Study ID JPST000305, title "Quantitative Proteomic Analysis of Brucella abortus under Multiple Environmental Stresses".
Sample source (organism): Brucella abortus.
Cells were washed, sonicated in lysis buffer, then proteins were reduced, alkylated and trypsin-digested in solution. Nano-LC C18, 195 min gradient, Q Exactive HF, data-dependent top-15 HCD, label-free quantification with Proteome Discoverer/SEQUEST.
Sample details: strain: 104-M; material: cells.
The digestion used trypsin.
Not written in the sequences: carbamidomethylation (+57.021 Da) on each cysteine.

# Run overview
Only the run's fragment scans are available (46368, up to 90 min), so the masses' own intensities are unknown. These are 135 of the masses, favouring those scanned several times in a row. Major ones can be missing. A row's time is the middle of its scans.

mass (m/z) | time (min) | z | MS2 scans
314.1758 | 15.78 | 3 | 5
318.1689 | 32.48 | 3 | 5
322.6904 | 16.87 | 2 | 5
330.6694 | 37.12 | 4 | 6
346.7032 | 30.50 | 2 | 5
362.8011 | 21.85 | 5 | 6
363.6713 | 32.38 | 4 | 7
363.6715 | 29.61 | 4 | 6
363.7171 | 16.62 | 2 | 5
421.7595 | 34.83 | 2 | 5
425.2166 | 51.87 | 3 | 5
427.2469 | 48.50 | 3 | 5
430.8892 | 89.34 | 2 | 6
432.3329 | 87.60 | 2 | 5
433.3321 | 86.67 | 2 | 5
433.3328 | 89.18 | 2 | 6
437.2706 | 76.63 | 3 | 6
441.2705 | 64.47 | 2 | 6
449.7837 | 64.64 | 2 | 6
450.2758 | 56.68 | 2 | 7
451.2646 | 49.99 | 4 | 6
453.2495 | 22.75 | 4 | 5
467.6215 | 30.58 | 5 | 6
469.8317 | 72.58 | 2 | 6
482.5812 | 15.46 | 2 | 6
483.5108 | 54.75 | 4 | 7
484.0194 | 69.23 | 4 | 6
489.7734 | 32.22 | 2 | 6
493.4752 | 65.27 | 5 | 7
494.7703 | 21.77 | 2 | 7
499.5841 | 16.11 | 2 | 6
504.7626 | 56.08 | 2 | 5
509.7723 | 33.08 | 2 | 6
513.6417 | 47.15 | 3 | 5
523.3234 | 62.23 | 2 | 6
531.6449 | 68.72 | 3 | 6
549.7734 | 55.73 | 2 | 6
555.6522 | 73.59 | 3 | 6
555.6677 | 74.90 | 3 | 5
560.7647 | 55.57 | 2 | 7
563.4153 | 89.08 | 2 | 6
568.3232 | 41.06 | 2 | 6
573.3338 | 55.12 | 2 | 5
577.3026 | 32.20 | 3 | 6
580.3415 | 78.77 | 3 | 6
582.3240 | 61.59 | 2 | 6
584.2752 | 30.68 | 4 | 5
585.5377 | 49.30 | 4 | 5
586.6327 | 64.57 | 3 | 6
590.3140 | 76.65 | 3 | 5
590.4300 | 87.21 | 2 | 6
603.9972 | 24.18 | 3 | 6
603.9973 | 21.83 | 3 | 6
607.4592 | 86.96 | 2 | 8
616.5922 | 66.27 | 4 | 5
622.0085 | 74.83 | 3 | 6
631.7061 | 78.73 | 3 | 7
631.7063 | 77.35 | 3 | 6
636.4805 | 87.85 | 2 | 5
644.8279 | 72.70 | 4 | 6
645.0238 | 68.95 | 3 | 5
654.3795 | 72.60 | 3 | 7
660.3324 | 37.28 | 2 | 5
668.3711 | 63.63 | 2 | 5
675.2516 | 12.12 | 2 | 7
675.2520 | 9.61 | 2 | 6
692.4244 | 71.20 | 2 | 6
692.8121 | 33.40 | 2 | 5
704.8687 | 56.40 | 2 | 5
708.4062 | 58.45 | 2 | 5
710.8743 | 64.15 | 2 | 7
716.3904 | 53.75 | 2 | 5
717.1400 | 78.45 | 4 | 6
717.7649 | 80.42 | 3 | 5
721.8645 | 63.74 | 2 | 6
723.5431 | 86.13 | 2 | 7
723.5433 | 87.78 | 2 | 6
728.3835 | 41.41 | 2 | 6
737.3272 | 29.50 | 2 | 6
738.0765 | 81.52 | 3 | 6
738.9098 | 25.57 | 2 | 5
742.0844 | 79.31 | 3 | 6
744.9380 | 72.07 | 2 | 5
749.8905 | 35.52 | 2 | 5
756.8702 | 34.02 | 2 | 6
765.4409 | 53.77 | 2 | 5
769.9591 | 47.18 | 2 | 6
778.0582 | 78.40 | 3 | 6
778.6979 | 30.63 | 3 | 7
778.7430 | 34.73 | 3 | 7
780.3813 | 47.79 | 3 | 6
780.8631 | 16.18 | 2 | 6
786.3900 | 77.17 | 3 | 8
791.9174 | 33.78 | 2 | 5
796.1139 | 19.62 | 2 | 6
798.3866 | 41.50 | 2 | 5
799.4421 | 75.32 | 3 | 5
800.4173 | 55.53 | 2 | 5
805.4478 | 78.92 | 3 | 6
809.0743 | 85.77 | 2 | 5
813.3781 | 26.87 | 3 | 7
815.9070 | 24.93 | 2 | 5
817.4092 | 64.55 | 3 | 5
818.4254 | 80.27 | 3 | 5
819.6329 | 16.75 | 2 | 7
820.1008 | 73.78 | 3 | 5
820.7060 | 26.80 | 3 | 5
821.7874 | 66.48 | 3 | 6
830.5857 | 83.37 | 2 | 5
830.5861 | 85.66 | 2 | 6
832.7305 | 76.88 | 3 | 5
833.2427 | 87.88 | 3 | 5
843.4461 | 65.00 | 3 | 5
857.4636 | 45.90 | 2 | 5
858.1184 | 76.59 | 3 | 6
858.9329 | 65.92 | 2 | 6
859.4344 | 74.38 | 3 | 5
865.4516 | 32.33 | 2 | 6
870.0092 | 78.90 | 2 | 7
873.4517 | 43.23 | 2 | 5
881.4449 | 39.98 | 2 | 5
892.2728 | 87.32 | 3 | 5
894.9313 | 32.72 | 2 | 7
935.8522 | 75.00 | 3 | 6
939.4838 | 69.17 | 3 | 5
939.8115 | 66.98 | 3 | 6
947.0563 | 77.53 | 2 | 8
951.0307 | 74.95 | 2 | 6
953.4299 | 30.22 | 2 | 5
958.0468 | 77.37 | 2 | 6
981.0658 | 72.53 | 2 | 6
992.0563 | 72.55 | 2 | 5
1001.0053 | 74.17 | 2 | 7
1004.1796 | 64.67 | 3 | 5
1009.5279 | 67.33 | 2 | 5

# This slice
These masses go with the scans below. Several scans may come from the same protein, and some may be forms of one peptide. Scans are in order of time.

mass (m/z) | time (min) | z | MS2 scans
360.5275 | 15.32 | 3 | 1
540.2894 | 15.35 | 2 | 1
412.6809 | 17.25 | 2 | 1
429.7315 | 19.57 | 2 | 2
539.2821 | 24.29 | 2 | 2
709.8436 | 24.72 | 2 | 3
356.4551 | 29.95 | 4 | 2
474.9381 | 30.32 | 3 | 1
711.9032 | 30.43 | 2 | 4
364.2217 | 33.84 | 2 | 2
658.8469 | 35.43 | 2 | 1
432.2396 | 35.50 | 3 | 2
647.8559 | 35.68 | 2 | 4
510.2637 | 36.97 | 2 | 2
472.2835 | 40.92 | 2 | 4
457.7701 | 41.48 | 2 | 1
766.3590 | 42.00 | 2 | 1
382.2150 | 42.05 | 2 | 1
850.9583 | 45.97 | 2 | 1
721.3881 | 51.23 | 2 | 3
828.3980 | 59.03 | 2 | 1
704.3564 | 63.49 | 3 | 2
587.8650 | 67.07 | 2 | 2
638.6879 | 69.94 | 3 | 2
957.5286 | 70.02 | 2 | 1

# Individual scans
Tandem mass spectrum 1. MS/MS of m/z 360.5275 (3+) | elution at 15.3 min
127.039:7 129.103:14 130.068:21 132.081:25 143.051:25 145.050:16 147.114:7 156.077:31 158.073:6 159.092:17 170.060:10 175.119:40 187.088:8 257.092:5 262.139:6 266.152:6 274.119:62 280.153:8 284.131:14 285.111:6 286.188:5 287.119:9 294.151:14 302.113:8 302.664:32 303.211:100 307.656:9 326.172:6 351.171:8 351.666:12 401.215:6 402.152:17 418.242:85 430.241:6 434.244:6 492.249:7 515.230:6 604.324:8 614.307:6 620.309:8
Candidate peptides:
* KKPNPIDMH, probability 0.80
* another sequence or form, probability 0.20
Source protein: Transcriptional regulator, Cro/CI family (BruAb1_2132, Q57AA6), if the peptide is right
Ion assignments: b2++ 129.103, y1 156.077, y2 287.119, y4 515.230

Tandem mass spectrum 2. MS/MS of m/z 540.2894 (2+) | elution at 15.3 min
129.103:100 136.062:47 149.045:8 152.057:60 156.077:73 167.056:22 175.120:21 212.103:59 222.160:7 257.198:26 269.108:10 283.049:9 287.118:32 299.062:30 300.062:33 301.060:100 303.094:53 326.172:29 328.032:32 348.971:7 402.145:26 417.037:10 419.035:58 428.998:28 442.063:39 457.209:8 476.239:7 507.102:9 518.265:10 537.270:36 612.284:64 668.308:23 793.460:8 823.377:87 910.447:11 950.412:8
Candidate peptides:
* KKPNPIDMH, probability 0.99
Source protein: Transcriptional regulator, Cro/CI family (BruAb1_2132, Q57AA6)
Ion assignments: y1 156.077, b2 257.198, y2-H2O 269.108, y2 287.118, int(PID) 326.172, y3 402.145, y8++ 476.239, int(PNPID) 537.270, y5 612.284, int(PNPIDM) 668.308, b7 793.460, y7 823.377

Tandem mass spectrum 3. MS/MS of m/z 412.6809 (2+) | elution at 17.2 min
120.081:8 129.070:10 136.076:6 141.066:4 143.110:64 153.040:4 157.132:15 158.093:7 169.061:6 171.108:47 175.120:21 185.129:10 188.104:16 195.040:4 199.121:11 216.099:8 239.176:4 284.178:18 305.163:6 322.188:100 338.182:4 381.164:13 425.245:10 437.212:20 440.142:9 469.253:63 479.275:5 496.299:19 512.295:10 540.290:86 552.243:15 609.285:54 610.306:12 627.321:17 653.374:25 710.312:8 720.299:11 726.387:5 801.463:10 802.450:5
Candidate peptides:
* NTGDDFR, probability 0.99
Source protein: Octaprenyl diphosphate synthase (BruAb1_0424, Q57EW4)
Ion assignments: imm. F 120.081, y1-NH3 158.093, y1 175.120, a2 188.104, b2 216.099, y2-NH3 305.163, y2 322.188, y3 437.212, y4 552.243, y6 710.312

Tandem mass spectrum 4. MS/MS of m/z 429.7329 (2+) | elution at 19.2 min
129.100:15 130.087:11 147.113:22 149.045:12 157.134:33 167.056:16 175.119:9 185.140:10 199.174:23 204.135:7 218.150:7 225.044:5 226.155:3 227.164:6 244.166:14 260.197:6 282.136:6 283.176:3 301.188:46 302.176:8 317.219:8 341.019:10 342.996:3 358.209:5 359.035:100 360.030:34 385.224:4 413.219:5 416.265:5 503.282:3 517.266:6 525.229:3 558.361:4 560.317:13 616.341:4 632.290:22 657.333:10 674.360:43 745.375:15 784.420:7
Candidate peptides:
* ILDSEPGK, probability 0.99
Source protein: HesB/YadR/YfhF family protein (BruAb1_0887, Q57DN2)
Ion assignments: y1-NH3 130.087, y1 147.113, y2 204.135, y3-H2O 283.176, y3 301.188, y5 517.266, y6 632.290, y7 745.375

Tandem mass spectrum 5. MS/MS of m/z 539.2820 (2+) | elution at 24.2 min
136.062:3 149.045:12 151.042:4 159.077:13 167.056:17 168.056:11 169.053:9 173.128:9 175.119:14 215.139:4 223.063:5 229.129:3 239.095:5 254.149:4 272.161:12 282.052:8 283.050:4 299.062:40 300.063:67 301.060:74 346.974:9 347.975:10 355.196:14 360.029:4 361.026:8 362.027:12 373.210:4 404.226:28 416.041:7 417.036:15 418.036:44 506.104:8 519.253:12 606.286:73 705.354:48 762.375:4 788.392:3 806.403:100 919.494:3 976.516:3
Candidate peptides:
* TGITVSDSAAR, probability 0.99
Source protein: HesB/YadR/YfhF family protein (BruAb1_0887, Q57DN2)
Ion assignments: b2 159.077, y1 175.119, int(IT) 215.139, y2-NH3 229.129, b3-H2O 254.149, b3 272.161, b4-H2O 355.196, b4 373.210, y4 404.226, y5 519.253, y6 606.286, y7 705.354, y8-H2O 788.392, y8 806.403, y9 919.494, y10 976.516

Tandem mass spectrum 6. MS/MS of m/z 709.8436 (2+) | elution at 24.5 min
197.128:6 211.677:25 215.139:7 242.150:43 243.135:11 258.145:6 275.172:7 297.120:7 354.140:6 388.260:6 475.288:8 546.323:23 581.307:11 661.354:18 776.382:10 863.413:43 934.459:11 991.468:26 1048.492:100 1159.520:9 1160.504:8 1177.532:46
Candidate peptides:
* GAIEGGASDDASLQK, probability 0.99
Source protein: Octaprenyl diphosphate synthase (BruAb1_0424, Q57EW4)
Ion assignments: int(IE-CO) 215.139, b3 242.150, int(IE) 243.135, y2-NH3 258.145, y2 275.172, y3 388.260, y4 475.288, y5 546.323, y6 661.354, y7 776.382, y8 863.413, y9 934.459, y10 991.468, y11 1048.492, y12-H2O 1159.520, y12-NH3 1160.504, y12 1177.532

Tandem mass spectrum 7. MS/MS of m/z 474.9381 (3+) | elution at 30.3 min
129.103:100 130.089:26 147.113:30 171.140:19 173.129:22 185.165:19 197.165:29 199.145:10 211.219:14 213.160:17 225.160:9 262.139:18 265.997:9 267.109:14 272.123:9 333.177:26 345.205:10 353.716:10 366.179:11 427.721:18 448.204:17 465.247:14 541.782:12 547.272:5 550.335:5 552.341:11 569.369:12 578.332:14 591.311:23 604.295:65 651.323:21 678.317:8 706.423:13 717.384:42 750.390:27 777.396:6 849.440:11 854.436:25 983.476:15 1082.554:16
Candidate peptides:
* KIVVEHLGVDADK, probability 0.99
Source protein: Acyl carrier protein (acpP, Q57EQ8)
Ion assignments: y1-H2O 129.103, y1 147.113, int(IV-CO) 185.165, int(VV) 199.145, int(IV) 213.160, b2-NH3 225.160, y2 262.139, int(EH) 267.109, int(GVD) 272.123, y3 333.177, b6-NH3++ 345.205, b6++ 353.716, int(VEH) 366.179, y8++ 427.721, y4 448.204, int(VVEH) 465.247, y10++ 541.782, y5 547.272, b5-NH3 552.341, b5 569.369, y11++ 591.311, y6 604.295, b6 706.423, y7 717.384, y8 854.436, y9 983.476, y10 1082.554

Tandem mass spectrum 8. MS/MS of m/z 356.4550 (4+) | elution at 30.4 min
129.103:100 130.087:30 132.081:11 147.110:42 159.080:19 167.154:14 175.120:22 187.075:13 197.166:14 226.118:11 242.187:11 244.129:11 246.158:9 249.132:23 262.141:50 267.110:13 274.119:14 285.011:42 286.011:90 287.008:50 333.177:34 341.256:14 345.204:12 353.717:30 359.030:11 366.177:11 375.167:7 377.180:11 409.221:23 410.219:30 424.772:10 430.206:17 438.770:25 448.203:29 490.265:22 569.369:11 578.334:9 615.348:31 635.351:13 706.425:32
The same neutral mass as scan 7, at another charge and at about the same time. Shared peaks include that scan's b5, b6, b6++, y2, y3 and y4.
Candidate peptides:
* KIVVEHLGVDADK, probability 0.99
Source protein: Acyl carrier protein (acpP, Q57EQ8)
Ion assignments: y1-H2O 129.103, y1-NH3 130.087, b2 242.187, y2-H2O 244.129, y2 262.141, y3 333.177, b3 341.256, b6-NH3++ 345.204, b6++ 353.717, int(VEH) 366.177, b8++ 438.770, y4 448.203, b5 569.369, b6 706.425

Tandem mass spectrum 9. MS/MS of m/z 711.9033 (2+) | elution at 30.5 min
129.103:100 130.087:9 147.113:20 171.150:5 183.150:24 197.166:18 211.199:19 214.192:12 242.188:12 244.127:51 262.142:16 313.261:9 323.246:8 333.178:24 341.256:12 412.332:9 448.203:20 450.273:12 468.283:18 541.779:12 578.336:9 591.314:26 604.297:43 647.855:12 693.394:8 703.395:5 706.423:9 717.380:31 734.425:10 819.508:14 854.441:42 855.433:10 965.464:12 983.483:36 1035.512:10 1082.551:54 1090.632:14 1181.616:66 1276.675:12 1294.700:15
The same neutral mass as scan 7, in a different charge state and at about the same time. Recurring here: that scan's y4, y6, y7, y8, y9, y10, y10++ and y11++.
Candidate peptides:
* KIVVEHLGVDADK, probability 0.99
Source protein: Acyl carrier protein (acpP, Q57EQ8)
Ion assignments: y1-H2O 129.103, y1-NH3 130.087, y1 147.113, a2 214.192, b2 242.188, y2-H2O 244.127, y2 262.142, a3 313.261, b3-H2O 323.246, y3 333.178, b3 341.256, y4 448.203, y10++ 541.779, y11++ 591.314, y6 604.297, y12++ 647.855, precursor-NH3++ 703.395, b6 706.423, y7 717.380, b7 819.508, y8 854.441, y9-H2O 965.464, y9 983.483, y10 1082.551, b10 1090.632, y11 1181.616, y12 1294.700

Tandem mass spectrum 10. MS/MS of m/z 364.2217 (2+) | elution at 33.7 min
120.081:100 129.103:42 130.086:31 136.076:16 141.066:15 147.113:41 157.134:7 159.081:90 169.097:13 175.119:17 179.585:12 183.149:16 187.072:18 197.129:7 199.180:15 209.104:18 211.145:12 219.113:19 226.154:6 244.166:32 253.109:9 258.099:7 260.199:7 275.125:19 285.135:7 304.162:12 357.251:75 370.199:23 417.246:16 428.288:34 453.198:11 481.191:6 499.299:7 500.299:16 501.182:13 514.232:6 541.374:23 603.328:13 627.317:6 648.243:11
Candidate peptides:
* DALAPLK, probability 0.99
Source protein: Octaprenyl diphosphate synthase (BruAb1_0424, Q57EW4)
Ion assignments: y1-H2O 129.103, y1-NH3 130.086, y1 147.113, b2 187.072, y2 260.199, y3 357.251, y4 428.288, y5 541.374

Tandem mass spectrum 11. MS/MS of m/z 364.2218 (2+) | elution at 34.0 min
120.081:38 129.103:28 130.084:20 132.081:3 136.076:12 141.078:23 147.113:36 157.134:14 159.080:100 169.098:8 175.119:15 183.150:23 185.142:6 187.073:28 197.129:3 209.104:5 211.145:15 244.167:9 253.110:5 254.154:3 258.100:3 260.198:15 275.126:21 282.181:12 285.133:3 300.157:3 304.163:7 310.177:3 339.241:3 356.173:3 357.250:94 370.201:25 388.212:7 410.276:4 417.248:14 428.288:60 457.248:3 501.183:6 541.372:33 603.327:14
The same precursor as scan 10 and at about the same time. Shared peaks include that scan's b2, y1, y2, y3, y4 and y5.
Candidate peptides:
* DALAPLK, probability 0.99
Source protein: Octaprenyl diphosphate synthase (BruAb1_0424, Q57EW4)
Ion assignments: y1-H2O 129.103, y1-NH3 130.084, y1 147.113, b2 187.073, y2 260.198, int(LAP) 282.181, b3 300.157, y3-H2O 339.241, y3 357.250, y4-H2O 410.276, y4 428.288, y5 541.372

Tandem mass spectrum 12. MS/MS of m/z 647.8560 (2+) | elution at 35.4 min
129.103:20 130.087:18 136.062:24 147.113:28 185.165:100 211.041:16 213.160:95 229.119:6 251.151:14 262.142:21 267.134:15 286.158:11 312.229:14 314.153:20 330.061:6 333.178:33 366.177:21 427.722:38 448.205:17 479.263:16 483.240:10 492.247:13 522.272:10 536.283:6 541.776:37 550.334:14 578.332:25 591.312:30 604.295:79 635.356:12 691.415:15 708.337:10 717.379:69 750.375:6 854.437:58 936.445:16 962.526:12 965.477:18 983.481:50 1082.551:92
Against scan 8, this peptide measures about 128.09 Da lighter. Recurring here: that scan's y2, y3 and y4. Moved by the same mass: that scan's b3 to 213.160 (b2 here), b6 to 578.332 (b5 here).
Candidate peptides:
* IVVEHLGVDADK, probability 0.99
Source protein: Acyl carrier protein (acpP, Q57EQ8)
Ion assignments: y1-H2O 129.103, y1-NH3 130.087, y1 147.113, a2 185.165, b2 213.160, int(VE) 229.119, int(HL) 251.151, y2 262.142, b3 312.229, y3 333.178, int(VEH) 366.177, y8++ 427.722, y4 448.205, int(VEHL) 479.263, y9-H2O++ 483.240, y9++ 492.247, y10++ 541.776, a5 550.334, b5 578.332, y11++ 591.312, y6 604.295, b6 691.415, y7 717.379, y8 854.437, b9 962.526, y9-H2O 965.477, y9 983.481, y10 1082.551

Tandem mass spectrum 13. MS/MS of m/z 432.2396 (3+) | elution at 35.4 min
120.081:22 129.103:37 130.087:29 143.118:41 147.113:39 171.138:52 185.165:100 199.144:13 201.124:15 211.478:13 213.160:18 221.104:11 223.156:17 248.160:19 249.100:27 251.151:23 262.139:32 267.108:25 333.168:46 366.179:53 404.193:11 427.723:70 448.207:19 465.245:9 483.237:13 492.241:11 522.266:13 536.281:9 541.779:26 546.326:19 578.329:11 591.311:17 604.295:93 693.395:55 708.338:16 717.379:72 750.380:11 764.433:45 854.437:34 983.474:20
Same neutral mass as scan 12, at another charge and at about the same time. The peaks in common include scan 12's y6, y7, y8, y8++, y9, y9++, y10++ and y11++.
Candidate peptides:
* IVVEHLGVDADK, probability 0.99
Source protein: Acyl carrier protein (acpP, Q57EQ8)
Ion assignments: y1-H2O 129.103, y1-NH3 130.087, y1 147.113, a2 185.165, int(VV) 199.144, b2 213.160, int(HL-CO) 223.156, int(EH-H2O) 249.100, int(HL) 251.151, y2 262.139, int(EH) 267.108, int(VEH) 366.179, y8++ 427.723, y4 448.207, int(VVEH) 465.245, y9-H2O++ 483.237, y9++ 492.241, y10++ 541.779, b5 578.329, y11++ 591.311, y6 604.295, y7 717.379, y8 854.437, y9 983.474

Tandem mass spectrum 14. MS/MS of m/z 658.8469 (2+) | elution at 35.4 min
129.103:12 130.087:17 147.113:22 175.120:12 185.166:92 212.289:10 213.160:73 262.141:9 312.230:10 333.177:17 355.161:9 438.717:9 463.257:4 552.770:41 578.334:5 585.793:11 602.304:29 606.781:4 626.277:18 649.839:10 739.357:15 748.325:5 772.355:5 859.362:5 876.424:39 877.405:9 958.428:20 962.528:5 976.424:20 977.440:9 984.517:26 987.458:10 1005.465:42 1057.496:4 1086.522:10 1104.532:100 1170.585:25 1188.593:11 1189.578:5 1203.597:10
Relative to scan 12, this peptide measures about 21.98 Da heavier. Recurring here: scan 12's b2, b3, b5, y1, y2 and y3. Shifted by that mass, divided by the ion's charge: scan 12's b9 to 984.517, y6 to 626.277, y7 to 739.357, y8 to 876.424, y8++ to 438.717.
Candidate peptides:
* IVVEHLGVDADK + a sodium ion in place of a proton (+21.982 Da) (site open), probability 0.90
Source protein: Acyl carrier protein (acpP, Q57EQ8)
Ion assignments: y1-H2O 129.103, y1-NH3 130.087, y1 147.113, a2 185.166, b2 213.160, y2 262.141, b3 312.230, y3 333.177, y8++ 438.717, y10++ 552.770, b5 578.334, b11++ 585.793, y11++ 602.304, y6 626.277, precursor-H2O++ 649.839, y7 739.357, y8 876.424, b9 984.517, y9-H2O 987.458, y9 1005.465, y10-H2O 1086.522, y10 1104.532, b11 1170.585, y11 1203.597

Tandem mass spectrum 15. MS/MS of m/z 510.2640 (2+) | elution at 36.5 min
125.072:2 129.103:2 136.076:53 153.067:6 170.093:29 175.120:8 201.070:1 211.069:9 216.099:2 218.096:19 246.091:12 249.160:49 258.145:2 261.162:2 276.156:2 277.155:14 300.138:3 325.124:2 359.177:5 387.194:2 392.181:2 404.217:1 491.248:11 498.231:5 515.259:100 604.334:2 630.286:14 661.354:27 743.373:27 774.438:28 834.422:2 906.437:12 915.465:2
Candidate peptides:
* NMLGLSQEK, probability 0.99
Source protein: Transcriptional regulator, Cro/CI family (BruAb1_2132, Q57AA6)
Ion assignments: y1-H2O 129.103, a2 218.096, b2 246.091, y2-H2O 258.145, y2 276.156, b3 359.177, y3-NH3 387.194, y3 404.217, y4 491.248, y5 604.334, y6 661.354, y7 774.438

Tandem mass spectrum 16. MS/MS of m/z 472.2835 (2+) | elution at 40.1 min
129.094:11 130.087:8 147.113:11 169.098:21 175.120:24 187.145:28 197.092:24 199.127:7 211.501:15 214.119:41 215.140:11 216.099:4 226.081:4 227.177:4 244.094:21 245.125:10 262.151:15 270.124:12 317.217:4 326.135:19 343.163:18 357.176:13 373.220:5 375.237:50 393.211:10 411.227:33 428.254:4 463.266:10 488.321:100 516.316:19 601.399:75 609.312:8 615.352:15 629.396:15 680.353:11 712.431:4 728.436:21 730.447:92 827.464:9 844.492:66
Candidate peptides:
* VNELILSR, probability 0.99
Source protein: Octaprenyl diphosphate synthase (BruAb1_0424, Q57EW4)
Ion assignments: y1 175.120, b2-NH3 197.092, b2 214.119, int(NE-CO) 216.099, int(NE-H2O) 226.081, int(LI) 227.177, int(NE) 244.094, y2-NH3 245.125, y2 262.151, b3-NH3 326.135, b3 343.163, int(NEL) 357.176, y3 375.237, y4 488.321, y5 601.399, y6-H2O 712.431, y6 730.447, y7-NH3 827.464, y7 844.492

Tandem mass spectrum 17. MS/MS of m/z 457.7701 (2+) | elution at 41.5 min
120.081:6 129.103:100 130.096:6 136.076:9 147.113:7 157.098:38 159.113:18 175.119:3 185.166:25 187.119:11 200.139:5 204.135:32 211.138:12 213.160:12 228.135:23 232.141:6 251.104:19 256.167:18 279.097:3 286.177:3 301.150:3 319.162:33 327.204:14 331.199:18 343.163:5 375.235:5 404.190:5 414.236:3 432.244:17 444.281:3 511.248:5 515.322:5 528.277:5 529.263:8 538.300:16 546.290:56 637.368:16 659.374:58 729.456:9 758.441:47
Candidate peptides:
* GVVLNLDGK, probability 0.99
Source protein: Octaprenyl diphosphate synthase (BruAb1_0424, Q57EW4)
Ion assignments: a2 129.103, y1 147.113, b2 157.098, int(VL-CO) 185.166, int(LN-CO) 200.139, y2 204.135, int(VL) 213.160, int(LN) 228.135, b3 256.167, y3-H2O 301.150, y3 319.162, int(VLN) 327.204, int(NLD) 343.163, y4-H2O 414.236, y4 432.244, y5-H2O 528.277, y5-NH3 529.263, y5 546.290, y6 659.374, y7 758.441

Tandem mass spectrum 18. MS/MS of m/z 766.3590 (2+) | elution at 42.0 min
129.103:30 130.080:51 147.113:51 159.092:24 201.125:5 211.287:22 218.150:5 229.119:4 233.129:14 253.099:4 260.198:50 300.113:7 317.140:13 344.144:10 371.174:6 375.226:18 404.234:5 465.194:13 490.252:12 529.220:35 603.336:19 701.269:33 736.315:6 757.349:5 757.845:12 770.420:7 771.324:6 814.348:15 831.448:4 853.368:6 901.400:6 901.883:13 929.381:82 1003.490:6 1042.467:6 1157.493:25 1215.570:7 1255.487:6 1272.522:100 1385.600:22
Candidate peptides: unknown

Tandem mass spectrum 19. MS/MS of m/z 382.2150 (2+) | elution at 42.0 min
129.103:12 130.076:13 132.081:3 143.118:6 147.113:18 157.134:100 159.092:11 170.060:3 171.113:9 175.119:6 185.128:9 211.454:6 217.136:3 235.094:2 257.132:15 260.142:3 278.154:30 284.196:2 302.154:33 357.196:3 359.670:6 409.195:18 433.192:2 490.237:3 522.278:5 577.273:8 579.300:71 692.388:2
Candidate peptides:
* AIGLMMK, probability 0.99
Source protein: Octaprenyl diphosphate synthase (BruAb1_0424, Q57EW4)
Ion assignments: y1-H2O 129.103, int(IG-CO) 143.118, y1 147.113, a2 157.134, int(IG) 171.113, b2 185.128, y2-H2O 260.142, y2 278.154, int(IGL) 284.196, int(GLM) 302.154, y3 409.195, int(GLMM) 433.192, y4 522.278, y5 579.300, y6 692.388

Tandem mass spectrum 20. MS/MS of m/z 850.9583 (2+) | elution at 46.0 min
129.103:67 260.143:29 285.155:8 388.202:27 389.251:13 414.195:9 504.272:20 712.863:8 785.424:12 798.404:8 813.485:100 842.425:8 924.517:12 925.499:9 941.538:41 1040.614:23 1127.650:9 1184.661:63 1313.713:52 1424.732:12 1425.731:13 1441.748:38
Candidate peptides:
* MKQEGSVQPLVDLTR, probability 0.99
Source protein: Octaprenyl diphosphate synthase (BruAb1_0424, Q57EW4)
Ion assignments: b2 260.143, b3 388.202, y3 389.251, y4 504.272, y13-NH3++ 712.863, y14++ 785.424, y7 813.485, precursor-NH3++ 842.425, y8-NH3 924.517, y8 941.538, y9 1040.614, y10 1127.650, y11 1184.661, y12 1313.713, y13-NH3 1424.732, b13 1425.731, y13 1441.748

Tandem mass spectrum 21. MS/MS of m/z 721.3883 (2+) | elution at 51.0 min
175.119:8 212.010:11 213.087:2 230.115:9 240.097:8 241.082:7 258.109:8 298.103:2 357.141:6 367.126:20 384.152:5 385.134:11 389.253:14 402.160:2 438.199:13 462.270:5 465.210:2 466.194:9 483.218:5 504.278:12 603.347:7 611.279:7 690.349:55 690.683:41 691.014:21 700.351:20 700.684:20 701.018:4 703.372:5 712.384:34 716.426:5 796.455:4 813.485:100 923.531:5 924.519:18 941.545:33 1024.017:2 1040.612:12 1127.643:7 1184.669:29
Relative to scan 20, the neutral mass is about 259.14 Da lighter. The peaks in common include that scan's y3, y4, y7, y8, y9, y10 and y11.
Candidate peptides:
* QEGSVQPLVDLTR, probability 0.99
Source protein: Octaprenyl diphosphate synthase (BruAb1_0424, Q57EW4)
Ion assignments: y1 175.119, a2 230.115, b2-H2O 240.097, b2-NH3 241.082, b2 258.109, b3-NH3 298.103, b4-H2O 384.152, b4-NH3 385.134, y3 389.253, b4 402.160, y8-H2O++ 462.270, b5-H2O 483.218, y4 504.278, y5 603.347, b6-H2O 611.279, precursor-H2O++ 712.384, y6 716.426, y7-NH3 796.455, y7 813.485, y8-H2O 923.531, y8-NH3 924.519, y8 941.545, y9 1040.612, y10 1127.643, y11 1184.669

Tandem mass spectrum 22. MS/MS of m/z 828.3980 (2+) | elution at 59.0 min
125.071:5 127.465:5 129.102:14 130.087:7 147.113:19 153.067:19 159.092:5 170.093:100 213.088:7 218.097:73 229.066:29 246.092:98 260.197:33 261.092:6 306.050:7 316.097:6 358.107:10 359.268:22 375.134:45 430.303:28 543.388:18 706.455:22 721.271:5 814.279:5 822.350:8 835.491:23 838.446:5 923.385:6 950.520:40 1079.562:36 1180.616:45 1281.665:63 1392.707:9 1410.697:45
Candidate peptides:
* NMETTEDEYLAVIK, probability 0.99
Source protein: Octaprenyl diphosphate synthase (BruAb1_0424, Q57EW4)
Ion assignments: y1-H2O 129.102, y1-NH3 130.087, y1 147.113, a2 218.097, b2-NH3 229.066, b2 246.092, y2 260.197, int(ME) 261.092, b3-NH3 358.107, y3 359.268, b3 375.134, y4 430.303, y5 543.388, y6 706.455, y7 835.491, y8 950.520, y9 1079.562, y10 1180.616, y11 1281.665, y12-H2O 1392.707, y12 1410.697

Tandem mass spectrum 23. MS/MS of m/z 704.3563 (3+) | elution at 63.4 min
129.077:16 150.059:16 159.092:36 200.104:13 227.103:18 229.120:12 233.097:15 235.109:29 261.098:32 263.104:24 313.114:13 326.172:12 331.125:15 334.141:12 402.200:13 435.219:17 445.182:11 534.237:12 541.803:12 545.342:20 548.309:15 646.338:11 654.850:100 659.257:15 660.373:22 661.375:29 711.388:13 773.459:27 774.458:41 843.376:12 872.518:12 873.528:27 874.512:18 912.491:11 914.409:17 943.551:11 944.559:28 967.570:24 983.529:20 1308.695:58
Candidate peptides:
* AGSDVEMIPEVANHLISSGGK, probability 0.90
Source protein: Octaprenyl diphosphate synthase (BruAb1_0424, Q57EW4)
Ion assignments: b4-H2O 313.114, int(PEV) 326.172, b4 331.125, y5 435.219, y11++ 541.803, y6 548.309, y13-NH3++ 646.338, y13++ 654.850, y14++ 711.388, y9 912.491, y10 983.529, y13 1308.695

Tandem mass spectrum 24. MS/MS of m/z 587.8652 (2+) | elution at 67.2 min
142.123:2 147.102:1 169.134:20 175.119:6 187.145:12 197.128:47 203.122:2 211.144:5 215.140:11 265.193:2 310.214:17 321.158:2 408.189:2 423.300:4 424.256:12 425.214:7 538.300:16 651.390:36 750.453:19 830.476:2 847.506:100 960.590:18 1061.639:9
Candidate peptides:
* ITLPVILSYR, probability 0.99
Source protein: Octaprenyl diphosphate synthase (BruAb1_0424, Q57EW4)
Ion assignments: y1 175.119, a2 187.145, b2-H2O 197.128, int(LP) 211.144, b2 215.140, b3-H2O 310.214, y2-NH3 321.158, y3-NH3 408.189, int(LPVI) 423.300, y7++ 424.256, y3 425.214, y4 538.300, y5 651.390, y6 750.453, y7-NH3 830.476, y7 847.506, y8 960.590, y9 1061.639

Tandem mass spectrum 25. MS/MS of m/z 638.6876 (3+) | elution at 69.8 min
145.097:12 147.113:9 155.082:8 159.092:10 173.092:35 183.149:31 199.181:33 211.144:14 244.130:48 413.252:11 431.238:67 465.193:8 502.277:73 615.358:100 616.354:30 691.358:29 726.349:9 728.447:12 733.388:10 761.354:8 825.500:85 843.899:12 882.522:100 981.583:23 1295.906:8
Candidate peptides:
* TAALFSAAAEVGPIIAGAQR, probability 0.99
Source protein: Octaprenyl diphosphate synthase (BruAb1_0424, Q57EW4)
Ion assignments: a2 145.097, b2-H2O 155.082, b2 173.092, int(PI-CO) 183.149, int(PI) 211.144, b3 244.130, y8++ 413.252, y4 431.238, y5 502.277, y6 615.358, y7 728.447, b8 733.388, y8 825.500, y9 882.522, y10 981.583

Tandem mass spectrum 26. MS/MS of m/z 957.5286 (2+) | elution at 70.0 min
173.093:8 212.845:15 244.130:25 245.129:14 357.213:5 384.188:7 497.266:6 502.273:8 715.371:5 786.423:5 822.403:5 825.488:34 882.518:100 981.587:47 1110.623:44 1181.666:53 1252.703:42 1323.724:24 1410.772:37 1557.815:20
Same neutral mass as scan 25, at another charge and at about the same time. Recurring here: scan 25's b2, b3, y5, y8, y9 and y10.
Candidate peptides:
* TAALFSAAAEVGPIIAGAQR, probability 0.99
Source protein: Octaprenyl diphosphate synthase (BruAb1_0424, Q57EW4)
Ion assignments: b2 173.093, b3 244.130, b4 357.213, y5 502.273, b8-H2O 715.371, b9-H2O 786.423, y8 825.488, y9 882.518, y10 981.587, y11 1110.623, y12 1181.666, y13 1252.703, y15 1410.772

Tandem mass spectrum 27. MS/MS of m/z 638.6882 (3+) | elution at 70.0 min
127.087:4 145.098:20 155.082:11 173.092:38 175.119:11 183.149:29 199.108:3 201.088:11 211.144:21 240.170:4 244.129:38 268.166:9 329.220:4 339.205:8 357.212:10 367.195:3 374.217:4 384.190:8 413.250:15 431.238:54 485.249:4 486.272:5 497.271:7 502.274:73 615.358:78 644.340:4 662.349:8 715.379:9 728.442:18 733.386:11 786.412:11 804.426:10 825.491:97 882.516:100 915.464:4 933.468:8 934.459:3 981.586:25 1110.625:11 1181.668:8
The same neutral mass as scan 26, at another charge and at about the same time. The peaks in common include scan 26's b3, b4, y5, y8, y9, y10, y11 and y12.
Candidate peptides:
* TAALFSAAAEVGPIIAGAQR, probability 0.99
Source protein: Octaprenyl diphosphate synthase (BruAb1_0424, Q57EW4)
Ion assignments: a2 145.098, b2-H2O 155.082, b2 173.092, y1 175.119, int(PI-CO) 183.149, int(AE) 201.088, int(PI) 211.144, b3 244.129, int(GPI) 268.166, a4 329.220, b4-H2O 339.205, b4 357.212, y3 374.217, y8++ 413.250, y4 431.238, y5-NH3 485.249, b5-H2O 486.272, y5 502.274, y6 615.358, b7-H2O 644.340, b7 662.349, b8-H2O 715.379, y7 728.442, b8 733.386, b9-H2O 786.412, b9 804.426, y8 825.491, y9 882.516, b10-H2O 915.464, b10 933.468, y10 981.586, y11 1110.625, y12 1181.668

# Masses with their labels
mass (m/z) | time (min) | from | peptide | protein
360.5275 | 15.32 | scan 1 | KKPNPIDMH (uncertain) | Transcriptional regulator, Cro/CI family (Q57AA6), if the peptide is right
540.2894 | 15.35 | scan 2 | KKPNPIDMH | Transcriptional regulator, Cro/CI family (Q57AA6)
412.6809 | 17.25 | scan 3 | NTGDDFR | Octaprenyl diphosphate synthase (Q57EW4)
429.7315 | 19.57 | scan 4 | ILDSEPGK | HesB/YadR/YfhF family protein (Q57DN2)
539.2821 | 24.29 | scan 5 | TGITVSDSAAR | HesB/YadR/YfhF family protein (Q57DN2)
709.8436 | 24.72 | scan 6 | GAIEGGASDDASLQK | Octaprenyl diphosphate synthase (Q57EW4)
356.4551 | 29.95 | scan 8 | KIVVEHLGVDADK | acpP
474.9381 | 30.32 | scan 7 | KIVVEHLGVDADK | acpP
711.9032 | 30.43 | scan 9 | KIVVEHLGVDADK | acpP
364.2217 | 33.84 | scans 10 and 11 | DALAPLK | Octaprenyl diphosphate synthase (Q57EW4)
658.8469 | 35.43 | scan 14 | IVVEHLGVDADK and a sodium ion in place of a proton (+21.982 Da), position not fixed by the fragments | acpP
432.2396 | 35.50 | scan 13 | IVVEHLGVDADK | acpP
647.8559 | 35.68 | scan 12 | IVVEHLGVDADK | acpP
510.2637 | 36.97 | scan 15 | NMLGLSQEK | Transcriptional regulator, Cro/CI family (Q57AA6)
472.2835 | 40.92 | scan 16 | VNELILSR | Octaprenyl diphosphate synthase (Q57EW4)
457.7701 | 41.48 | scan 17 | GVVLNLDGK | Octaprenyl diphosphate synthase (Q57EW4)
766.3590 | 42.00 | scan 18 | unlabelled | -
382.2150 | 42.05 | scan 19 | AIGLMMK | Octaprenyl diphosphate synthase (Q57EW4)
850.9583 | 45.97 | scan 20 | MKQEGSVQPLVDLTR | Octaprenyl diphosphate synthase (Q57EW4)
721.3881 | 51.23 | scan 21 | QEGSVQPLVDLTR | Octaprenyl diphosphate synthase (Q57EW4)
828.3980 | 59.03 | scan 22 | NMETTEDEYLAVIK | Octaprenyl diphosphate synthase (Q57EW4)
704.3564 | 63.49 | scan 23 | AGSDVEMIPEVANHLISSGGK | Octaprenyl diphosphate synthase (Q57EW4)
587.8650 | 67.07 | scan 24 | ITLPVILSYR | Octaprenyl diphosphate synthase (Q57EW4)
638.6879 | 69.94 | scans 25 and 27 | TAALFSAAAEVGPIIAGAQR | Octaprenyl diphosphate synthase (Q57EW4)
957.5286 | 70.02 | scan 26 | TAALFSAAAEVGPIIAGAQR | Octaprenyl diphosphate synthase (Q57EW4)

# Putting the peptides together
- Scans 2 and 15: 2 peptides of Transcriptional regulator, Cro/CI family (BruAb1_2132, Q57AA6). These scans cover residues 6-14 and 24-32 of its 137 residues. Scan 1 may belong here too.
- Scans 3, 6, 10, 11, 16, 17, 19, 20, 21, 22, 23, 24, 25, 26 and 27: 12 peptides of Octaprenyl diphosphate synthase (BruAb1_0424, Q57EW4). These scans cover residues 2-25, 31-59, 169-182, 185-204, 240-246, 250-259, 271-292 and 312-318 of its 338 residues.
- Scans 4 and 5: 2 peptides of HesB/YadR/YfhF family protein (BruAb1_0887, Q57DN2). These scans cover residues 2-12 and 17-24 of its 108 residues.
- Scans 7, 8, 9, 12, 13 and 14: 2 peptides of Acyl carrier protein (acpP, Q57EQ8). These scans cover residues 10-22 of its 78 residues.